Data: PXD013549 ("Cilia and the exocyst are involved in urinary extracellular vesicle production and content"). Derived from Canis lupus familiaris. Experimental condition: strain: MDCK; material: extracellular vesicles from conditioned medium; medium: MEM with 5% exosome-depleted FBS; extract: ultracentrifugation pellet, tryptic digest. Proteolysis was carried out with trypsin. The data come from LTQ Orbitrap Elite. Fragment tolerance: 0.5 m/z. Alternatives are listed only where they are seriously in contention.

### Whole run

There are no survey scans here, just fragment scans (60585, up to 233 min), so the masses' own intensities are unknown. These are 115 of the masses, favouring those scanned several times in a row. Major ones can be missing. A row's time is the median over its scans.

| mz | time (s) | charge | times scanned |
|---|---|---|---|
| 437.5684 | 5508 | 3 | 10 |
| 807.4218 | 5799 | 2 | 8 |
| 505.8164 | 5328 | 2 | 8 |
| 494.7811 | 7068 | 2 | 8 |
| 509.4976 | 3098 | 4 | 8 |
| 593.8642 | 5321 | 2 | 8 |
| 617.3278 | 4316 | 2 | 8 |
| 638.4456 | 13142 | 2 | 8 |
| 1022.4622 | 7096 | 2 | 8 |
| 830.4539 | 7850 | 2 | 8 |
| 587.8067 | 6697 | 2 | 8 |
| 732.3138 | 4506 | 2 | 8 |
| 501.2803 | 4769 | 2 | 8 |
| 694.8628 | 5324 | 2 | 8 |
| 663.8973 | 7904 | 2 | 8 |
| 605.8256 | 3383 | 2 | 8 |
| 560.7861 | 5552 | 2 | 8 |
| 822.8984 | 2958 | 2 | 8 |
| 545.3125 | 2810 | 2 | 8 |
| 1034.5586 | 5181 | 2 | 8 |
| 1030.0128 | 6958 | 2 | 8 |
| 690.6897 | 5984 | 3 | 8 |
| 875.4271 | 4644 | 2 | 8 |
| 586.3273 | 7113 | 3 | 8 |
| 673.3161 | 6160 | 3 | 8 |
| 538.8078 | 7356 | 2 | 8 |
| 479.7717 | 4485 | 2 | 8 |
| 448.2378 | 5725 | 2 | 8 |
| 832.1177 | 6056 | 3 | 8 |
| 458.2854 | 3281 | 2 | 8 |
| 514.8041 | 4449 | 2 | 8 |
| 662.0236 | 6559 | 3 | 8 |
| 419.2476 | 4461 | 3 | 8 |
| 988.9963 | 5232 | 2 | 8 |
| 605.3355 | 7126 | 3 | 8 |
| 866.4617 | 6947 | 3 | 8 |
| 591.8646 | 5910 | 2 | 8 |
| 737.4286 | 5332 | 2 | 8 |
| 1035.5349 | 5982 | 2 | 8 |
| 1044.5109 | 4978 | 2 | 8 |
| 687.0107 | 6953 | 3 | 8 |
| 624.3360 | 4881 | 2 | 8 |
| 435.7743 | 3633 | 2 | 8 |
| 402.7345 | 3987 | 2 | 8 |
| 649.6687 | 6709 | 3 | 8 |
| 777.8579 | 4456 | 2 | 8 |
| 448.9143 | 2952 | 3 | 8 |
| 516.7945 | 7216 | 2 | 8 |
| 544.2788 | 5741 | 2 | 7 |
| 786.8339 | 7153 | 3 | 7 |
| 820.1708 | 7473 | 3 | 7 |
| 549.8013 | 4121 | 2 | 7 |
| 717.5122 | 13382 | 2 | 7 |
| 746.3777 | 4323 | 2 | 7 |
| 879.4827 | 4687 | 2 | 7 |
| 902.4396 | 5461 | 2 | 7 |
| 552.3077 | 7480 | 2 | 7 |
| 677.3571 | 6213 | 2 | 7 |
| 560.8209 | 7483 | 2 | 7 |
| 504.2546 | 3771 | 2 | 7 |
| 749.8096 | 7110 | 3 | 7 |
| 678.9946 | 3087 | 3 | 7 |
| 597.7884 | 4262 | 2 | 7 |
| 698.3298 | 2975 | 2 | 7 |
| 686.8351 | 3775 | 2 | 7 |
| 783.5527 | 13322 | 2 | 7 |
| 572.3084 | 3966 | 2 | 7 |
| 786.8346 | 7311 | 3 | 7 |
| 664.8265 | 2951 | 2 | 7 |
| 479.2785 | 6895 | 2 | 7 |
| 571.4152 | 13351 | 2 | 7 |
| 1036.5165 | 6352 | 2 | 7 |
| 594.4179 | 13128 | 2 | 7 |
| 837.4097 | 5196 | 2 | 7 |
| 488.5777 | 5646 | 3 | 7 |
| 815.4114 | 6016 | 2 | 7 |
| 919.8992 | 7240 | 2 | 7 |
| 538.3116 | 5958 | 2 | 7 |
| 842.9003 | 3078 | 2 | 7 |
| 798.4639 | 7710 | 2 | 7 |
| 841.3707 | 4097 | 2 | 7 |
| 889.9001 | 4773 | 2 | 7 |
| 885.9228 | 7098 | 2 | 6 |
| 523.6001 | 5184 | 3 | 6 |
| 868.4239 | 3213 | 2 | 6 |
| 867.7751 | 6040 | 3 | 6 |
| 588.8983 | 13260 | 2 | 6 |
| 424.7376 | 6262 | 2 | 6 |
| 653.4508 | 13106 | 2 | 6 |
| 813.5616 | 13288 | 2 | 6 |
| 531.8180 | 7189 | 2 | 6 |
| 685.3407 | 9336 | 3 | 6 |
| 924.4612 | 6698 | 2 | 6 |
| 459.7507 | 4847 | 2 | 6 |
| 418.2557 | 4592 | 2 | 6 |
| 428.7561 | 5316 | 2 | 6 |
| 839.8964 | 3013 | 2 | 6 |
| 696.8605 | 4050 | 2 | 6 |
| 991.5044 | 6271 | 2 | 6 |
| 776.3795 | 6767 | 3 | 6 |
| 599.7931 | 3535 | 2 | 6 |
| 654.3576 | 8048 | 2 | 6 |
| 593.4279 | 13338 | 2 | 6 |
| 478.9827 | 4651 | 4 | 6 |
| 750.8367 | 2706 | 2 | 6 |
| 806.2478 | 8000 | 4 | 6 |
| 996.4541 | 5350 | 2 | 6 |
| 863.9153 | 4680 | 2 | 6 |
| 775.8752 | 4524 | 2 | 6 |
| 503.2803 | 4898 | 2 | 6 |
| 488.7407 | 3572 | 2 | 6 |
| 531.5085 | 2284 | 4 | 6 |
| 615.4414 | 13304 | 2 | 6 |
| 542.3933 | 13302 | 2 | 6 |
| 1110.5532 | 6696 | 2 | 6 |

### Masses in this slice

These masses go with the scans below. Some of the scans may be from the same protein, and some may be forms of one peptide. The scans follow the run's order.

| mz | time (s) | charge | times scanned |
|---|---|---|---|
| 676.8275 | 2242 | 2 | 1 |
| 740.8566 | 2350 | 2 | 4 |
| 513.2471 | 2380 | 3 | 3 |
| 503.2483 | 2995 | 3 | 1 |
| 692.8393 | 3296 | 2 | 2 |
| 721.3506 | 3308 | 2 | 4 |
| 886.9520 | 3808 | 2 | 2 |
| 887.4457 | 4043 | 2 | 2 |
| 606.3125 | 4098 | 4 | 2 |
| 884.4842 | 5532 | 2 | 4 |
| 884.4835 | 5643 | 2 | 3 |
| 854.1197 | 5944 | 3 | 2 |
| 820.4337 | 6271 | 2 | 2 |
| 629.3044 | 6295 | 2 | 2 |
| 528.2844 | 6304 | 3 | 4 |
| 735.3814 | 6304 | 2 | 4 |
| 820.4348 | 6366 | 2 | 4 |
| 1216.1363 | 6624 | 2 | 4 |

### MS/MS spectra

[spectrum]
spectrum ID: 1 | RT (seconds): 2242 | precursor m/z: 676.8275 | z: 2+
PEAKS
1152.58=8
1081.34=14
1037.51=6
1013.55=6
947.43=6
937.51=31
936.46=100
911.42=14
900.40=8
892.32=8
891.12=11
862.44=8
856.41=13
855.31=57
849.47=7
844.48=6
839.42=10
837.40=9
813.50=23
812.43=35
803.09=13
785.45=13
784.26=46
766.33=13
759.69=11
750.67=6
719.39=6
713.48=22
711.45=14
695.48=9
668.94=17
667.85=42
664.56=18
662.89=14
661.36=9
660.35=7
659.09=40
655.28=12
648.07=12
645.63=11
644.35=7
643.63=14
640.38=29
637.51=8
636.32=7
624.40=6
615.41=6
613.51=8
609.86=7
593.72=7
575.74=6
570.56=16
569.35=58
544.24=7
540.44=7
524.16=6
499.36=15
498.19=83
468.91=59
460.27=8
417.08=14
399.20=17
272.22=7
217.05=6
Assignment: AESEPQAAAPEPR
Confidence: very strong, 99%
From: Na(+)/H(+) exchange regulatory cofactor NHE-RF (NHERF1, A0A8P0SA85)
Assigned peaks: y2+ 272.22, y4+ 498.19, y5+ 569.35, y6+ 640.38, y7+ 711.45, y8+ 839.42, y9+ 936.46, y9++ 468.91, y11+ 1152.58, b4+ 417.08, b7+ 713.48, b8+ 784.26, b9+ 855.31, b11+ 1081.34, b4-H2O+ 399.20, b6-H2O+ 624.40, b8-H2O+ 766.33, b9-H2O+ 837.40, precursor-H2O++ 667.85, y4+ 13C 499.36, b8+ 13C 785.45, b9+ 13C 856.41, y9+ 13C 937.51

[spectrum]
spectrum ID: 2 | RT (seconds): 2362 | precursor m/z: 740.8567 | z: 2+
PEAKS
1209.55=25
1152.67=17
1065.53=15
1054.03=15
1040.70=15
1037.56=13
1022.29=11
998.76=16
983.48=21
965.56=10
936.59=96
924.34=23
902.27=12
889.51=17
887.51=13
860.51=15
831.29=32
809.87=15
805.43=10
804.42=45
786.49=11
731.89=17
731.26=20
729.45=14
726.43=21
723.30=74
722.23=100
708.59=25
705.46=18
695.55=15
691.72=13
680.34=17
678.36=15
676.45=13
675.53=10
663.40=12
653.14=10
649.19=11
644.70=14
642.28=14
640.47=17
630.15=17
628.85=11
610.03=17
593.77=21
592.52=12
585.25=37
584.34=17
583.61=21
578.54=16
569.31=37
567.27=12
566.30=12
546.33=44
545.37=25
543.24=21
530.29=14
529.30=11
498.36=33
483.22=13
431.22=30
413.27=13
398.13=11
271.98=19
Compared with scan 1, the neutral mass is about 128.06 Da heavier. Recurring here: scan 1's y4+, y5+, y6+, y9+ and y11+. Moved by the same mass: that scan's b4+ to 545.37 (b6+ here), b9+ to 983.48 (b11+ here), b11+ to 1209.55 (b13+ here).
Assignment: AGAESEPQAAAPEPR
Confidence: very strong, 99%
From: Na(+)/H(+) exchange regulatory cofactor NHE-RF (NHERF1, A0A8P0SA85)
Assigned peaks: y4+ 498.36, y5+ 569.31, y6+ 640.47, y9+ 936.59, y10+ 1065.53, y11+ 1152.67, y14++ 705.46, b6+ 545.37, b7+ 642.28, b11+ 983.48, b13+ 1209.55, b5-H2O+ 398.13, b11-H2O+ 965.56, precursor-H2O++ 731.89

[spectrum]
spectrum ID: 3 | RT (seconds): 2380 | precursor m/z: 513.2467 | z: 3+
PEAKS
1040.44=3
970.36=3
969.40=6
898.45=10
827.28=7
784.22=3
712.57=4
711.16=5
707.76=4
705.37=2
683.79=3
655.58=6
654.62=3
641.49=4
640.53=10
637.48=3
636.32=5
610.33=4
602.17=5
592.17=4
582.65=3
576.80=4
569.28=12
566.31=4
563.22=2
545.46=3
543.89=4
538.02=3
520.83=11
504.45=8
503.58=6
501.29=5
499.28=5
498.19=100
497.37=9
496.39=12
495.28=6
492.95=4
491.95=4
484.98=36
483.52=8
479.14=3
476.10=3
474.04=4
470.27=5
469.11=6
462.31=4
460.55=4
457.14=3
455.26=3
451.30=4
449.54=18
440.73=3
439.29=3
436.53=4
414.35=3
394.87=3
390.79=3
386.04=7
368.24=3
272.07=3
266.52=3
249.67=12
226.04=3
Relative to scan 2, the neutral mass is about 57.02 Da heavier. Shared peaks include that scan's y4+, y5+ and y14++. Shifted by that mass: scan 2's b6+ to 602.17 (b7+ here), b11+ to 1040.44 (b12+ here).
Assignment: GAGAESEPQAAAPEPR
Confidence: very strong, 99%
From: Na(+)/H(+) exchange regulatory cofactor NHE-RF (NHERF1, A0A8P0SA85)
Assigned peaks: y2+ 272.07, y4+ 498.19, y4++ 249.67, y5+ 569.28, y11++ 576.80, y14++ 705.37, b5+ 386.04, b7+ 602.17, b9+ 827.28, b10+ 898.45, b10++ 449.54, b11+ 969.40, b11++ 484.98, b12+ 1040.44, b12++ 520.83, y4+ 13C 499.28, b11+ 13C 970.36

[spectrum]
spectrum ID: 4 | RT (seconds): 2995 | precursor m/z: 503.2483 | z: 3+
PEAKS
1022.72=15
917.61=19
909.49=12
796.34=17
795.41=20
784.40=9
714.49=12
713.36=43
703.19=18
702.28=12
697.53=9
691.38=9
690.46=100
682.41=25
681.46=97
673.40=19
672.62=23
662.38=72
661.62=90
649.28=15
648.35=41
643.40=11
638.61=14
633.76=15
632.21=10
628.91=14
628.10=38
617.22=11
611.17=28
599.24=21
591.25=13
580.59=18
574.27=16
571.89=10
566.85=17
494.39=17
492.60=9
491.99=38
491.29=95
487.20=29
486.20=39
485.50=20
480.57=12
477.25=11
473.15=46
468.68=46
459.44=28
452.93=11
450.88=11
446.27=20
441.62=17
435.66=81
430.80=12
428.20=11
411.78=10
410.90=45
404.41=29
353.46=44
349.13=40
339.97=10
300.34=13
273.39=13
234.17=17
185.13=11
Assignment: KGANGYGFNLHSDK
Confidence: very strong, 99%
From: Na(+)/H(+) exchange regulatory cofactor NHE-RF (NHERF1, A0A8P0SA85)
Assigned peaks: y3+ 349.13, y4+ 486.20, y5+ 599.24, y5++ 300.34, y6+ 713.36, y7++ 430.80, y8++ 459.44, y12++ 661.62, y13++ 690.46, b5+ 428.20, b6+ 591.25, b7+ 648.35, b8+ 795.41, b9+ 909.49, b11++ 580.59, b13++ 681.46, b6-NH3+ 574.27, b9-H2O++ 446.27, b7+ 13C 649.28, y6+ 13C 714.49

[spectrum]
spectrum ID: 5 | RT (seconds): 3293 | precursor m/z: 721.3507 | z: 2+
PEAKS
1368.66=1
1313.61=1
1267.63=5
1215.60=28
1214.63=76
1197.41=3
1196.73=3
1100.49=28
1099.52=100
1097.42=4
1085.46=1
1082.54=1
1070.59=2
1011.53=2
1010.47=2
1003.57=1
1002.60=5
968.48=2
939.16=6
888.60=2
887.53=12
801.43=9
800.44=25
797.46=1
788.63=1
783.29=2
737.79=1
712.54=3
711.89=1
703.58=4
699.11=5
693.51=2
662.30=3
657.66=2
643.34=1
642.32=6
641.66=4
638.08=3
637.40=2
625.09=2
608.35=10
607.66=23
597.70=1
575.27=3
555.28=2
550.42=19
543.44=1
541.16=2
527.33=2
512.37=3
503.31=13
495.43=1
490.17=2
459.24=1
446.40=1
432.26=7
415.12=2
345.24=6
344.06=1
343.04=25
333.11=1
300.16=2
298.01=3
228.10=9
Assignment: (cam)-AVDPDSPAEASGLR
Confidence: moderate, 80%
From: Na(+)/H(+) exchange regulatory cofactor NHE-RF (NHERF1, A0A8P0SA85), if the peptide is right
Assigned peaks: y3+ 345.24, y4+ 432.26, y5+ 503.31, y8+ 800.44, y9+ 887.53, y10+ 1002.60, y11+ 1099.52, y11++ 550.42, y12+ 1214.63, y12++ 607.66, b2+ 228.10, b3+ 343.04, b5+ 555.28, b6+ 642.32, b10+ 1010.47, b11+ 1097.42, b13+ 1267.63, precursor-H2O++ 712.54, b6+ 13C 643.34, y8+ 13C 801.43, y9+ 13C 888.60, y10+ 13C 1003.57, b10+ 13C 1011.53, y11+ 13C 1100.49, y12+ 13C 1215.60

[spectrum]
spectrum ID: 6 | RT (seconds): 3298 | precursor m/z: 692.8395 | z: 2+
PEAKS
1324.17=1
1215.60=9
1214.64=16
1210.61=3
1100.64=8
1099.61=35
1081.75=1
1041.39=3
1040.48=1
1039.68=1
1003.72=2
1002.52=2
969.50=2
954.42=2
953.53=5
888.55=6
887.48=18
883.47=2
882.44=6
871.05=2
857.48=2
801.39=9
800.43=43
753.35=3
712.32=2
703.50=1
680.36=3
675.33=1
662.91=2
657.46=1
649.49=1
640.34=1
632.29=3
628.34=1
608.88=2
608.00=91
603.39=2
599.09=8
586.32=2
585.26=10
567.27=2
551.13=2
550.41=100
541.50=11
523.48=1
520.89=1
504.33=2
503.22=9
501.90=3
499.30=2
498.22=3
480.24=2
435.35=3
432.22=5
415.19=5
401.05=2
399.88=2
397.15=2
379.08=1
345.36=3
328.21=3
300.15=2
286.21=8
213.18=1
Assignment: AVDPDSPAEASGLR
Confidence: very strong, 99%
From: Na(+)/H(+) exchange regulatory cofactor NHE-RF (NHERF1, A0A8P0SA85)
Assigned peaks: y3+ 345.36, y4+ 432.22, y5+ 503.22, y6+ 632.29, y8+ 800.43, y8++ 401.05, y9+ 887.48, y10+ 1002.52, y10++ 501.90, y11+ 1099.61, y11++ 550.41, y12+ 1214.64, y12++ 608.00, b3+ 286.21, b5+ 498.22, b6+ 585.26, b8+ 753.35, b9+ 882.44, b10+ 953.53, b13+ 1210.61, y3-NH3+ 328.21, y4-NH3+ 415.19, y9-H2O++ 435.35, y11-H2O++ 541.50, b6-H2O+ 567.27, y5+ 13C 504.33, b6+ 13C 586.32, y8+ 13C 801.39, b9+ 13C 883.47, y9+ 13C 888.55, b10+ 13C 954.42, y11+ 13C 1100.64, y12+ 13C 1215.60

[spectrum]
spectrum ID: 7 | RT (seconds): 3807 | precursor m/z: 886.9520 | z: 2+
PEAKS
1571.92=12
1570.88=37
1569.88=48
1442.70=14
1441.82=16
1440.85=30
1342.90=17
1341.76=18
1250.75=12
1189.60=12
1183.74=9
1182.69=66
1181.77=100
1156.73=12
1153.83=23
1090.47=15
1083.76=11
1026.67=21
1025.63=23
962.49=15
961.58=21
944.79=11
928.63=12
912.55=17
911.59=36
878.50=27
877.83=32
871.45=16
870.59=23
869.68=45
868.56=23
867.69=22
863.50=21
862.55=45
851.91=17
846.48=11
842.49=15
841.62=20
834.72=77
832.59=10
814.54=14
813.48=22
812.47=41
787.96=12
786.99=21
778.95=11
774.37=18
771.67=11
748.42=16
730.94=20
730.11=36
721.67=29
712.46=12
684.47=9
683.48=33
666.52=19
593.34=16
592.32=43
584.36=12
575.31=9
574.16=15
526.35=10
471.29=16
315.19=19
Assignment: AQDRIVEVNGVC(cam)VEGK
Confidence: very strong, 99%
From: Na(+)/H(+) exchange regulatory cofactor NHE-RF (NHERF1, A0A8P0SA85)
Assigned peaks: y5+ 592.32, y7+ 748.42, y8+ 862.55, y9+ 961.58, y10+ 1090.47, y11+ 1189.60, y13++ 730.11, b3+ 315.19, b4+ 471.29, b5+ 584.36, b6+ 683.48, b7+ 812.47, b8+ 911.59, b9+ 1025.63, b11+ 1181.77, b12+ 1341.76, b13+ 1440.85, b14+ 1569.88, b6-NH3+ 666.52, precursor-H2O++ 877.83, y5+ 13C 593.34, b6+ 13C 684.47, b7+ 13C 813.48, y8+ 13C 863.50, b8+ 13C 912.55, y9+ 13C 962.49, b11+ 13C 1182.69, b12+ 13C 1342.90, b14+ 13C 1570.88

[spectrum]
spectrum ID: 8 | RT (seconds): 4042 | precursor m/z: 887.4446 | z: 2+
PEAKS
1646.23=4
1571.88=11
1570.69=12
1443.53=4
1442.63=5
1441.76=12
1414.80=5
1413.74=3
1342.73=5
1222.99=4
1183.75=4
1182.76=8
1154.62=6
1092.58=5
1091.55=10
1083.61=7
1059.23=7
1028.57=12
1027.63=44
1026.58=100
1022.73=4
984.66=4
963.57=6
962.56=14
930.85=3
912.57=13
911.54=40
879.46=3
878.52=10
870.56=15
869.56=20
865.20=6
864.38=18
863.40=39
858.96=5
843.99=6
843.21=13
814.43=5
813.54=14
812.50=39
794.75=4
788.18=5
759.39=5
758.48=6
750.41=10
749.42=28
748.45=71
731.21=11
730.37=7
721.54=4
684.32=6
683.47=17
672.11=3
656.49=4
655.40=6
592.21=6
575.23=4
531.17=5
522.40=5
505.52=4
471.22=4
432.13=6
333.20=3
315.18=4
Compared with scan 7, this peptide measures about 0.99 Da heavier. Shared peaks include scan 7's b4+, b6+, b7+, b8+ and y7+.
Assignment: AQDRIVEVN(deam)GVC(cam)VEGK
Confidence: very strong, 99%
From: Na(+)/H(+) exchange regulatory cofactor NHE-RF (NHERF1, A0A8P0SA85)
Assigned peaks: y3+ 333.20, y7+ 748.45, y8+ 863.40, y9+ 962.56, y10+ 1091.55, y14++ 788.18, b4+ 471.22, b6+ 683.47, b7+ 812.50, b8+ 911.54, b9+ 1026.58, b10+ 1083.61, b11+ 1182.76, b12+ 1342.73, b13+ 1441.76, b14+ 1570.69, y5-NH3+ 575.23, y15-H2O++ 843.21, a6+ 655.40, a11+ 1154.62, a13+ 1413.74, precursor-H2O++ 878.52, b6+ 13C 684.32, y7+ 13C 749.42, b7+ 13C 813.54, y8+ 13C 864.38, b8+ 13C 912.57, y9+ 13C 963.57, b9+ 13C 1027.63, y10+ 13C 1092.58, b11+ 13C 1183.75, b13+ 13C 1442.63, b14+ 13C 1571.88

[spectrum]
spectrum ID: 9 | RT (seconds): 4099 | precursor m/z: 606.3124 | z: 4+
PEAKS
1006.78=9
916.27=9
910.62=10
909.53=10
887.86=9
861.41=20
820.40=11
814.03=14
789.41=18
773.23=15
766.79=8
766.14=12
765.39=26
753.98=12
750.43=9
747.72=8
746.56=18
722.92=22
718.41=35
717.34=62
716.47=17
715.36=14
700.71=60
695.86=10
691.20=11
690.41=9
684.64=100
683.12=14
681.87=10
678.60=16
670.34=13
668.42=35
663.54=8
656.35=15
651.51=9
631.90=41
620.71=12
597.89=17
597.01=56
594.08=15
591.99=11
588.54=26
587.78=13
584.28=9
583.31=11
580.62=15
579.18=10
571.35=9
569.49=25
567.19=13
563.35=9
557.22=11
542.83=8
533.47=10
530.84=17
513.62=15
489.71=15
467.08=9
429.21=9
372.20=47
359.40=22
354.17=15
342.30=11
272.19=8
Assignment: KGAN(deam)GYGFNLHSDKSKPGQFIR
Confidence: strong, 90%
From: Na(+)/H(+) exchange regulatory cofactor NHE-RF (NHERF1, A0A8P0SA85)
Assigned peaks: y4+ 563.35, y6+ 717.34, y6++ 359.40, y11++ 631.90, y12++ 700.71, y14++ 814.03, y16++ 916.27, y18+++ 684.64, b4+ 372.20, b5+ 429.21, b13++ 681.87, b15++ 789.41, b4-H2O+ 354.17, y6+ 13C 718.41

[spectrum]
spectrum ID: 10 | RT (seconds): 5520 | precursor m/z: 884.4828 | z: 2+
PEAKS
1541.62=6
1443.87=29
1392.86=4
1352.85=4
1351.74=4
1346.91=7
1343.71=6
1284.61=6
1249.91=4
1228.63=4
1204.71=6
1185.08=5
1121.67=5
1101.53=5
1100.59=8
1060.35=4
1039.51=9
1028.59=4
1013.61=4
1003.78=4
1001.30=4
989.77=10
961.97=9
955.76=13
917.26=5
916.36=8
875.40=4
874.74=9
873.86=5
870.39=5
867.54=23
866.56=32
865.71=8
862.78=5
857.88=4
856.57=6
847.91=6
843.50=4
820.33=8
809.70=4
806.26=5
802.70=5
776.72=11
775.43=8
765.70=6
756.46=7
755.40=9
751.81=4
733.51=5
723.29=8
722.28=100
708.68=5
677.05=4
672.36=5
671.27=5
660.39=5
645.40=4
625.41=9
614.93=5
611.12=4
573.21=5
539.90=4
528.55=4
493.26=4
Assignment: LLVVDKETDE(cam)FFKK
Confidence: very weak, 35%
Next best: LLVVDKETDEFFK(cam)K [very weak, 35%]
From: Na(+)/H(+) exchange regulatory cofactor NHE-RF (NHERF1, A0A8P0SA85), if the peptide is right
Assigned peaks for the leading candidate: y5+ 755.40, y6+ 870.39, y8+ 1100.59, y9+ 1228.63, y9++ 614.93, y10+ 1343.71, y10++ 672.36, y11++ 722.28, b9+ 1013.61, b11+ 1346.91, y8+ 13C 1101.53

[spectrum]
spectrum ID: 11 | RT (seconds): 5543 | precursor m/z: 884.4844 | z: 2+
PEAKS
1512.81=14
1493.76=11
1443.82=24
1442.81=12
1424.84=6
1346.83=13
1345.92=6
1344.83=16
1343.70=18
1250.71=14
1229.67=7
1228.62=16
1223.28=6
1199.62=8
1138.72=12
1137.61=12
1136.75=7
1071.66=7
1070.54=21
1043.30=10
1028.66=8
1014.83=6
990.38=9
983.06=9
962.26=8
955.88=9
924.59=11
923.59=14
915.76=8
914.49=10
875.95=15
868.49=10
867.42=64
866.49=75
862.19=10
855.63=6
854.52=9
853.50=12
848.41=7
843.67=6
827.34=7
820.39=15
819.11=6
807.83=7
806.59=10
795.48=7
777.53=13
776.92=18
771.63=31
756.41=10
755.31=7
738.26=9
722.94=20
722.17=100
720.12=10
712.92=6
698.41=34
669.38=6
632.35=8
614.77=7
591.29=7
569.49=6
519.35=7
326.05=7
Assignment: LLVVDK(cam)ETDEFFKK
Confidence: moderate, 65%
Next best: LLVVDKE(cam)TDEFFKK [very weak, 5%]
From: Na(+)/H(+) exchange regulatory cofactor NHE-RF (NHERF1, A0A8P0SA85), if the peptide is right
Assigned peaks for the leading candidate: y4+ 569.49, y5+ 698.41, y7+ 914.49, y9+ 1228.62, y9++ 614.77, y10+ 1343.70, y11+ 1442.81, y11++ 722.17, y12++ 771.63, b9+ 1070.54, b10+ 1199.62, b11+ 1346.83, b12+ 1493.76, y6-H2O+ 795.48, y11-H2O+ 1424.84, y11-H2O++ 712.92, y13-H2O++ 819.11, b9+ 13C 1071.66, y9+ 13C 1229.67, y10+ 13C 1344.83

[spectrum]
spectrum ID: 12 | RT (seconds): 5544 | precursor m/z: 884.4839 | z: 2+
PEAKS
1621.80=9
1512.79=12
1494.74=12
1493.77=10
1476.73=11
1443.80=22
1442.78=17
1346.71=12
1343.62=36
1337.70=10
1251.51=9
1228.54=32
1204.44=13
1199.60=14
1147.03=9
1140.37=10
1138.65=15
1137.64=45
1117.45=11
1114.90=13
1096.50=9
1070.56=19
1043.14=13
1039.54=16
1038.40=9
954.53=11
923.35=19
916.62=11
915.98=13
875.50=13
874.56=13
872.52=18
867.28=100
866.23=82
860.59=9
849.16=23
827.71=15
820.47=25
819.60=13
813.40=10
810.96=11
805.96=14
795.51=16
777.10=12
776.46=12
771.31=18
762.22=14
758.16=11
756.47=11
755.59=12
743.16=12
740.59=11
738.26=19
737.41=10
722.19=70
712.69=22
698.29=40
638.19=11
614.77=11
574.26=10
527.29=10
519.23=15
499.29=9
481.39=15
Assignment: not identified

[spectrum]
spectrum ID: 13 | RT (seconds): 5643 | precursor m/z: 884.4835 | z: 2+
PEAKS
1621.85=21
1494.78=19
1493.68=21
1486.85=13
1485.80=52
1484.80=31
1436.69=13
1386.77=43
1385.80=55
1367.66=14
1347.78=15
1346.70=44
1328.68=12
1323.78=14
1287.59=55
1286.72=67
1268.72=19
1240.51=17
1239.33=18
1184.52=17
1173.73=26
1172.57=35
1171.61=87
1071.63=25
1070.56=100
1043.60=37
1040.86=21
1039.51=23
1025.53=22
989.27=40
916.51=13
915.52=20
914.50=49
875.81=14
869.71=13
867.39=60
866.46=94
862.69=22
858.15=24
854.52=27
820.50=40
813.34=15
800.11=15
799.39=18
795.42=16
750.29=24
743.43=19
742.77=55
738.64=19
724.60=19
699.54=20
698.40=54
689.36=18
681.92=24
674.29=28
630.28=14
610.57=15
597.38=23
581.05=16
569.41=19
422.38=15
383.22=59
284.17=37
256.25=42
Assignment: (cam)-LLVVDKETDEFFKK
Confidence: strong, 90%
From: Na(+)/H(+) exchange regulatory cofactor NHE-RF (NHERF1, A0A8P0SA85)
Assigned peaks: y3+ 422.38, y4+ 569.41, y5+ 698.40, y6+ 813.34, y7+ 914.50, y8+ 1043.60, y9+ 1171.61, y10+ 1286.72, y11+ 1385.80, y12+ 1484.80, y12++ 742.77, y13++ 799.39, b2+ 284.17, b3+ 383.22, b5+ 597.38, b7+ 854.52, b9+ 1070.56, b11+ 1346.70, b12+ 1493.68, b13+ 1621.85, y6-H2O+ 795.42, y8-H2O+ 1025.53, y10-H2O+ 1268.72, y11-H2O+ 1367.66, b11-H2O+ 1328.68, a2+ 256.25, precursor-H2O++ 875.81, y5+ 13C 699.54, y7+ 13C 915.52, b9+ 13C 1071.63, y9+ 13C 1172.57, y10+ 13C 1287.59, b11+ 13C 1347.78, y11+ 13C 1386.77, b12+ 13C 1494.78

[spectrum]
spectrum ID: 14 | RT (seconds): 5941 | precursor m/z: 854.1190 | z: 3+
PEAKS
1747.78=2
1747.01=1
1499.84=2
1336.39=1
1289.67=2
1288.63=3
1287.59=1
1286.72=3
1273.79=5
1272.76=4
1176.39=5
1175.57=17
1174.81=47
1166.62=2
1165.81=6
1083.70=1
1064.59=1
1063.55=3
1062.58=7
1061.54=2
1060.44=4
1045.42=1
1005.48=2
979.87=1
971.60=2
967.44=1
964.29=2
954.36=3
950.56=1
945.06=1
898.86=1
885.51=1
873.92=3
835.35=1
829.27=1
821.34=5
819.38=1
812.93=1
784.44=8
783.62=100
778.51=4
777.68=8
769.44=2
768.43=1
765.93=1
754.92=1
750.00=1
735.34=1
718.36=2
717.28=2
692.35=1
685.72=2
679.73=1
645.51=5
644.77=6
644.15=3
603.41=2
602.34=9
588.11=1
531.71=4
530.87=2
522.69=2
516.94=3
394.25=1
Assignment: VIPSQEHLTGPLPEPFTN(deam)GEIRK
Confidence: strong, 90%
From: Na(+)/H(+) exchange regulatory cofactor NHE-RF (NHERF1, A0A8P0SA85)
Assigned peaks: y5+ 602.34, y11+ 1288.63, y11++ 644.77, y17++ 954.36, y21++ 1174.81, y21+++ 783.62, y22+++ 821.34, b12+ 1272.76, y14-H2O++ 769.44, y21-H2O++ 1165.81, y5+ 13C 603.41, y11+ 13C 1289.67

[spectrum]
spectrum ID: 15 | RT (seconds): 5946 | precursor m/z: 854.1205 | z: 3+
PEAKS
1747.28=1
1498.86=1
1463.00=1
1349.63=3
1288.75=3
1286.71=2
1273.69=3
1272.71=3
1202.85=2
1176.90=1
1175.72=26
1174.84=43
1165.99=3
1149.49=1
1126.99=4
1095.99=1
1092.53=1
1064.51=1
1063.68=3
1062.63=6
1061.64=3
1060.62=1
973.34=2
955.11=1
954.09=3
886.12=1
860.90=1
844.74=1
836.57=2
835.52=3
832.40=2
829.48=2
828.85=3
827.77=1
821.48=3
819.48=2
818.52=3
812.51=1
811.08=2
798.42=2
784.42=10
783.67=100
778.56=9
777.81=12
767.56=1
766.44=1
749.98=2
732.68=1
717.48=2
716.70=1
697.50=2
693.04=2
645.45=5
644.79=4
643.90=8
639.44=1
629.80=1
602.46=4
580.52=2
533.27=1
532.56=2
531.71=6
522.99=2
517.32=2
Same precursor as scan 14 and at about the same time. Shared peaks include that scan's b12+, y5+, y11+, y17++, y21++, y21+++ and y22+++.
Assignment: VIPSQEHLTGPLPEPFTN(deam)GEIRK
Confidence: strong, 95%
From: Na(+)/H(+) exchange regulatory cofactor NHE-RF (NHERF1, A0A8P0SA85)
Assigned peaks: y5+ 602.46, y6+ 717.48, y7+ 818.52, y11+ 1288.75, y15++ 828.85, y17++ 954.09, y21++ 1174.84, y21+++ 783.67, y22+++ 821.48, b12+ 1272.71, y7+ 13C 819.48, b12+ 13C 1273.69

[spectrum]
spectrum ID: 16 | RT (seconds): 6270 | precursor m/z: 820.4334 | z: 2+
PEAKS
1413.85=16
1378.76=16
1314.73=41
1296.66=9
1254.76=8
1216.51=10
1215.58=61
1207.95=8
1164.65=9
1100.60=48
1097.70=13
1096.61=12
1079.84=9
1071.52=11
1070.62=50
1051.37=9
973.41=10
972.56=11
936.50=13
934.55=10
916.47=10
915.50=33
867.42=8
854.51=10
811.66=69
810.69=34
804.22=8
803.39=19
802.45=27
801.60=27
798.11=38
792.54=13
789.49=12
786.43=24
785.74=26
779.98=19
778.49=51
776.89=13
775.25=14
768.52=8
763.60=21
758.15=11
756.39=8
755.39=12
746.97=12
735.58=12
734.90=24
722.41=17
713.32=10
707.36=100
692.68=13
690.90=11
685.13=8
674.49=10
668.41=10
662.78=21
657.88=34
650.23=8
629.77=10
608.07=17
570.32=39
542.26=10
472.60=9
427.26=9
Assignment: LLVVDKE(cam)TDEFFK
Confidence: weak, 40%
Next best: LLVVDK(cam)ETDEFFK [very weak, 35%]
From: Na(+)/H(+) exchange regulatory cofactor NHE-RF (NHERF1, A0A8P0SA85), if the peptide is right
Assigned peaks for the leading candidate: y4+ 570.32, y6+ 786.43, y7+ 972.56, y8+ 1100.60, y9+ 1215.58, y10+ 1314.73, y10++ 657.88, y11+ 1413.85, y11++ 707.36, b6+ 668.41, b7+ 854.51, b9+ 1070.62, y6-H2O+ 768.52, y10-H2O+ 1296.66, precursor-H2O++ 811.66, b9+ 13C 1071.52, y9+ 13C 1216.51

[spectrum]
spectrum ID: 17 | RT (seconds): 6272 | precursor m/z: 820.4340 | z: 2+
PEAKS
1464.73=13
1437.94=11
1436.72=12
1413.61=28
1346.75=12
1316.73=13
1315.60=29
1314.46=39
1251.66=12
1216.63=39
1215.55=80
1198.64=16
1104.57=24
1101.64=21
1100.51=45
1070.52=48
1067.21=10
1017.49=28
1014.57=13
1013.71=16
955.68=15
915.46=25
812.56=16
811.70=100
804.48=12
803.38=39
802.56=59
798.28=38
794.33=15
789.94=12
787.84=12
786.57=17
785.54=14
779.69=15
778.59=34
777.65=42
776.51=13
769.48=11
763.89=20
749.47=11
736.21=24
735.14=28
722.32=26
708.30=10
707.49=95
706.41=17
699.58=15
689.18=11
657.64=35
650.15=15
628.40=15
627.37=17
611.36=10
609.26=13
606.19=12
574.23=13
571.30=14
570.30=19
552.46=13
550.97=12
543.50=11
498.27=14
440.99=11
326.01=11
Relative to scan 13, this peptide measures about 128.10 Da lighter. Recurring here: scan 13's b9+ and b11+. Shifted by that mass: that scan's y5+ to 570.30 (y4+ here), y8+ to 915.46 (y7+ here).
Assignment: LLVVDK(cam)ETDEFFK
Confidence: moderate, 70%
From: Na(+)/H(+) exchange regulatory cofactor NHE-RF (NHERF1, A0A8P0SA85), if the peptide is right
Assigned peaks: y4+ 570.30, y7+ 915.46, y8+ 1100.51, y8++ 550.97, y9+ 1215.55, y10+ 1314.46, y10++ 657.64, y11+ 1413.61, y11++ 707.49, y12++ 763.89, b8+ 955.68, b9+ 1070.52, b11+ 1346.75, precursor-H2O++ 811.70, y8+ 13C 1101.64, y9+ 13C 1216.63, y10+ 13C 1315.60

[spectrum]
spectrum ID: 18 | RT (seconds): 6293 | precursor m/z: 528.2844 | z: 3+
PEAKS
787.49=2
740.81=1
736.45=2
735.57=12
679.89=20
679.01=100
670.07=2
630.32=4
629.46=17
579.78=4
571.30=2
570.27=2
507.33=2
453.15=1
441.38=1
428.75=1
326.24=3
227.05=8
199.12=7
Assignment: LLVVDKETDEFFK
Confidence: very strong, 99%
From: Na(+)/H(+) exchange regulatory cofactor NHE-RF (NHERF1, A0A8P0SA85)
Assigned peaks: y4+ 570.27, y9++ 579.78, y10++ 629.46, y11++ 679.01, y12++ 735.57, b2+ 227.05, b3+ 326.24, y11-H2O++ 670.07, a2+ 199.12

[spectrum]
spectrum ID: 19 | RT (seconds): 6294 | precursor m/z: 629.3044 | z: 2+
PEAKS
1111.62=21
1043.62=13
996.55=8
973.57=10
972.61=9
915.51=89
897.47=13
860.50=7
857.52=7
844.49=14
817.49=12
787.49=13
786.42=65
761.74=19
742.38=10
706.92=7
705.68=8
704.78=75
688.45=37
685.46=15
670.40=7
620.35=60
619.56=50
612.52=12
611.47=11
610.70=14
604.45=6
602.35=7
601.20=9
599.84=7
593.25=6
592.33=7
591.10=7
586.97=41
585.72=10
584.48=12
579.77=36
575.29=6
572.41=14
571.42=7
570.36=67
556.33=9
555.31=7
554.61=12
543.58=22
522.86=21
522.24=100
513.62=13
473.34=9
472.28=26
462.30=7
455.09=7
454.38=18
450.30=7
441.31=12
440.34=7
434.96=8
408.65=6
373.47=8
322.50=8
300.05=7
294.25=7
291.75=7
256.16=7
Assignment: VDKETDEFFK
Confidence: very strong, 99%
From: Na(+)/H(+) exchange regulatory cofactor NHE-RF (NHERF1, A0A8P0SA85)
Assigned peaks: y2+ 294.25, y3+ 441.31, y4+ 570.36, y5+ 685.46, y6+ 786.42, y7+ 915.51, y8+ 1043.62, y8++ 522.24, y9++ 579.77, b4+ 472.28, b6+ 688.45, b7+ 817.49, b9+ 1111.62, y7-H2O+ 897.47, b4-H2O+ 454.38, b5-H2O+ 555.31, b6-H2O+ 670.40, b5-NH3+ or b9++ 556.33, precursor-H2O++ 620.35, b4+ 13C 473.34, y4+ 13C 571.42, y6+ 13C 787.49

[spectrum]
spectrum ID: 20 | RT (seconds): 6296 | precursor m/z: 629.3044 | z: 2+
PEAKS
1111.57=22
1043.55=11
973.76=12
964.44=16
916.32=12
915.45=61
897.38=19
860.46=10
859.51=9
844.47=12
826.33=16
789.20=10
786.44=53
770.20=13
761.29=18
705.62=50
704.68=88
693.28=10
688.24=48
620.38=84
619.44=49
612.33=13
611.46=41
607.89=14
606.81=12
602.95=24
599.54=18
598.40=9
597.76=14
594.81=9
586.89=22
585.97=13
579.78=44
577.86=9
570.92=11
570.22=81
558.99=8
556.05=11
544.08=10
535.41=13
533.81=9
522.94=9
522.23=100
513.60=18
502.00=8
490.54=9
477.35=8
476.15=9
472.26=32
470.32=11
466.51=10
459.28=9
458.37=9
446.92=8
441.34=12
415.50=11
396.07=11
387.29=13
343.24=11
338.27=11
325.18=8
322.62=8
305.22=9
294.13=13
The same precursor as scan 19 and at about the same time. Recurring here: scan 19's y2+, y3+, y4+, y6+, y7+, y8+, y8++ and y9++.
Assignment: VDKETDEFFK
Confidence: very strong, 99%
From: Na(+)/H(+) exchange regulatory cofactor NHE-RF (NHERF1, A0A8P0SA85)
Assigned peaks: y2+ 294.13, y3+ 441.34, y4+ 570.22, y6+ 786.44, y7+ 915.45, y7++ 458.37, y8+ 1043.55, y8++ 522.23, y9++ 579.78, b3+ 343.24, b4+ 472.26, b6+ 688.24, b8+ 964.44, b9+ 1111.57, y7-H2O+ 897.38, b3-H2O+ 325.18, precursor-H2O++ 620.38, y7+ 13C 916.32

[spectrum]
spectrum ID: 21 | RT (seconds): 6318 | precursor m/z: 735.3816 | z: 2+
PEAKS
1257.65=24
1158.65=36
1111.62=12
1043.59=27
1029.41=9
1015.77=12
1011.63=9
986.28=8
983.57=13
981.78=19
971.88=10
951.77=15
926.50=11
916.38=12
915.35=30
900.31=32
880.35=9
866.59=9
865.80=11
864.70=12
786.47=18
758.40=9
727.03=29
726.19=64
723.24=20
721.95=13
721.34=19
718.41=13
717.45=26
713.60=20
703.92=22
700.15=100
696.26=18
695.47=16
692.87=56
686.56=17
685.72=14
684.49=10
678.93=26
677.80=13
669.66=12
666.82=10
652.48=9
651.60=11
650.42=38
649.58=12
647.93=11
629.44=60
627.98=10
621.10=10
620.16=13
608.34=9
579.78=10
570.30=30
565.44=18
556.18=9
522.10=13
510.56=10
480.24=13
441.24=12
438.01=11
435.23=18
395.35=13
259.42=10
Against scan 18, this peptide measures about 113.08 Da lighter. The peaks in common include scan 18's y4+, y10++ and y11++.
Assignment: LVVDKETDEFFK
Confidence: very strong, 99%
From: Na(+)/H(+) exchange regulatory cofactor NHE-RF (NHERF1, A0A8P0SA85)
Assigned peaks: y3+ 441.24, y4+ 570.30, y6+ 786.47, y7+ 915.35, y8+ 1043.59, y9+ 1158.65, y10+ 1257.65, y10++ 629.44, y11++ 678.93, b6+ 684.49, b8+ 900.31, b9+ 1029.41, b9-H2O+ 1011.63, precursor-H2O++ 726.19, y7+ 13C 916.38

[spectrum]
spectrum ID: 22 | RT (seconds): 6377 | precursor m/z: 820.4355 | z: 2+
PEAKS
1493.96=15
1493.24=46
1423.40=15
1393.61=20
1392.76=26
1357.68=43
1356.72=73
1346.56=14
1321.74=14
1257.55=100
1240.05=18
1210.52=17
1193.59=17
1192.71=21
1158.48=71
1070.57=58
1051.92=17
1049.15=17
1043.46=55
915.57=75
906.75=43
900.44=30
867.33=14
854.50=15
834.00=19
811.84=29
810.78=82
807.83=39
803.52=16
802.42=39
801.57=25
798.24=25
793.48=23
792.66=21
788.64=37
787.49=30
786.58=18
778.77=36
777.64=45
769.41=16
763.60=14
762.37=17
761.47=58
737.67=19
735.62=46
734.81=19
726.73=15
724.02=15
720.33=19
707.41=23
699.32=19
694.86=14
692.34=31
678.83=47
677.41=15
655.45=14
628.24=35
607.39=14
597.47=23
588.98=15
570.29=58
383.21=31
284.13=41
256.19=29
Against scan 18, the neutral mass is about 57.03 Da heavier. The peaks in common include scan 18's y4+, y11++ and y12++. Moved by the same mass: scan 18's b2+ to 284.13, b3+ to 383.21.
Assignment: (cam)-LLVVDKETDEFFK
Confidence: weak, 60%
From: Na(+)/H(+) exchange regulatory cofactor NHE-RF (NHERF1, A0A8P0SA85), if the peptide is right
Assigned peaks: y4+ 570.29, y8+ 1043.46, y9+ 1158.48, y10+ 1257.55, y11+ 1356.72, y11++ 678.83, y12++ 735.62, b2+ 284.13, b3+ 383.21, b5+ 597.47, b7+ 854.50, b9+ 1070.57, b11+ 1346.56, b6-H2O+ 707.41, a2+ 256.19, y11+ 13C 1357.68

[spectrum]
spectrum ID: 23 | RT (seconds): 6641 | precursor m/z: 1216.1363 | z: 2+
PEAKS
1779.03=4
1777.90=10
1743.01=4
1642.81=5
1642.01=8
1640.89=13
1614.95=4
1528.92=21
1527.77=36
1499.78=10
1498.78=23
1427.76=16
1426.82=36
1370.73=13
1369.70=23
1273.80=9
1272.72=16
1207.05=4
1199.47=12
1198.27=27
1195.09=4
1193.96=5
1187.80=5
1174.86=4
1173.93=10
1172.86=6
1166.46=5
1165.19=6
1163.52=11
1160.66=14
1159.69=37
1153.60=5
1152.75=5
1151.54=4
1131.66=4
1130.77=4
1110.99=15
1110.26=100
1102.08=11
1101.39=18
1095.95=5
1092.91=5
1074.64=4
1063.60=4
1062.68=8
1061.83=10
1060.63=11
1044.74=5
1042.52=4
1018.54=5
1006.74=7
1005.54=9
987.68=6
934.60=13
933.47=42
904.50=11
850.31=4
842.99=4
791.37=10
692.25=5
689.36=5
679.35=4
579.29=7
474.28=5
Assignment: VIPSQEHLTGPLPEPFTNGEIR
Confidence: very strong, 99%
From: Na(+)/H(+) exchange regulatory cofactor NHE-RF (NHERF1, A0A8P0SA85)
Assigned peaks: y4+ 474.28, y6+ 689.36, y8+ 933.47, y13+ 1426.82, y14+ 1527.77, y15+ 1640.89, y16+ 1777.90, y20++ 1110.26, b7+ 791.37, b8+ 904.50, b9+ 1005.54, b14+ 1498.78, b16+ 1743.01, a11+ 1131.66, b11+ or y10+ 1159.69, b12+ or y11+ 1272.72, y12+ or b13+ 1369.70, precursor-H2O++ 1207.05, y8+ 13C 934.60, b9+ 13C 1006.74, y13+ 13C 1427.76, b14+ 13C 1499.78, y14+ 13C 1528.92, y15+ 13C 1642.01, y16+ 13C 1779.03

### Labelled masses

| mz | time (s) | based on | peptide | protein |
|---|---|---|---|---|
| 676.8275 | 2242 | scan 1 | AESEPQAAAPEPR | NHERF1 |
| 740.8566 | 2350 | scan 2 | AGAESEPQAAAPEPR | NHERF1 |
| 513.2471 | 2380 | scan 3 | GAGAESEPQAAAPEPR | NHERF1 |
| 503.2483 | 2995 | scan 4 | KGANGYGFNLHSDK | NHERF1 |
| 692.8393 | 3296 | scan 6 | AVDPDSPAEASGLR | NHERF1 |
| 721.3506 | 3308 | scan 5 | (cam)-AVDPDSPAEASGLR (uncertain) | NHERF1, if the peptide is right |
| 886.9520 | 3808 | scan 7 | AQDRIVEVNGVC(cam)VEGK | NHERF1 |
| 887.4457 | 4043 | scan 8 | AQDRIVEVN(deam)GVC(cam)VEGK | NHERF1 |
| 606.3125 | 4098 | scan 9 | KGAN(deam)GYGFNLHSDKSKPGQFIR | NHERF1 |
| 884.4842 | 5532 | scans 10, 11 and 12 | LLVVDK(cam)ETDEFFKK (uncertain) | NHERF1, if the peptide is right |
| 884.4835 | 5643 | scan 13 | (cam)-LLVVDKETDEFFKK | NHERF1 |
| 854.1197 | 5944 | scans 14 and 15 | VIPSQEHLTGPLPEPFTN(deam)GEIRK | NHERF1 |
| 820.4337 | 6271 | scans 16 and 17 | LLVVDK(cam)ETDEFFK (uncertain) | NHERF1, if the peptide is right |
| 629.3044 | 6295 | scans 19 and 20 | VDKETDEFFK | NHERF1 |
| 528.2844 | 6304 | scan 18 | LLVVDKETDEFFK | NHERF1 |
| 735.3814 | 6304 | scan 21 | LVVDKETDEFFK | NHERF1 |
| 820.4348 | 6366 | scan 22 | (cam)-LLVVDKETDEFFK (uncertain) | NHERF1, if the peptide is right |
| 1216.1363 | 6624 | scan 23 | VIPSQEHLTGPLPEPFTNGEIR | NHERF1 |

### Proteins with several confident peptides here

- Scans 1, 2, 3, 4, 6, 7, 8, 9, 13, 14, 15, 18, 19, 20, 21 and 23: 13 peptides of Na(+)/H(+) exchange regulatory cofactor NHE-RF (NHERF1, A0A8P0SA85). These scans cover residues 130-145, 166-217, 235-248 and 251-273 of its 366 residues. Scans 5, 10, 11, 16, 17 and 22 may belong here too.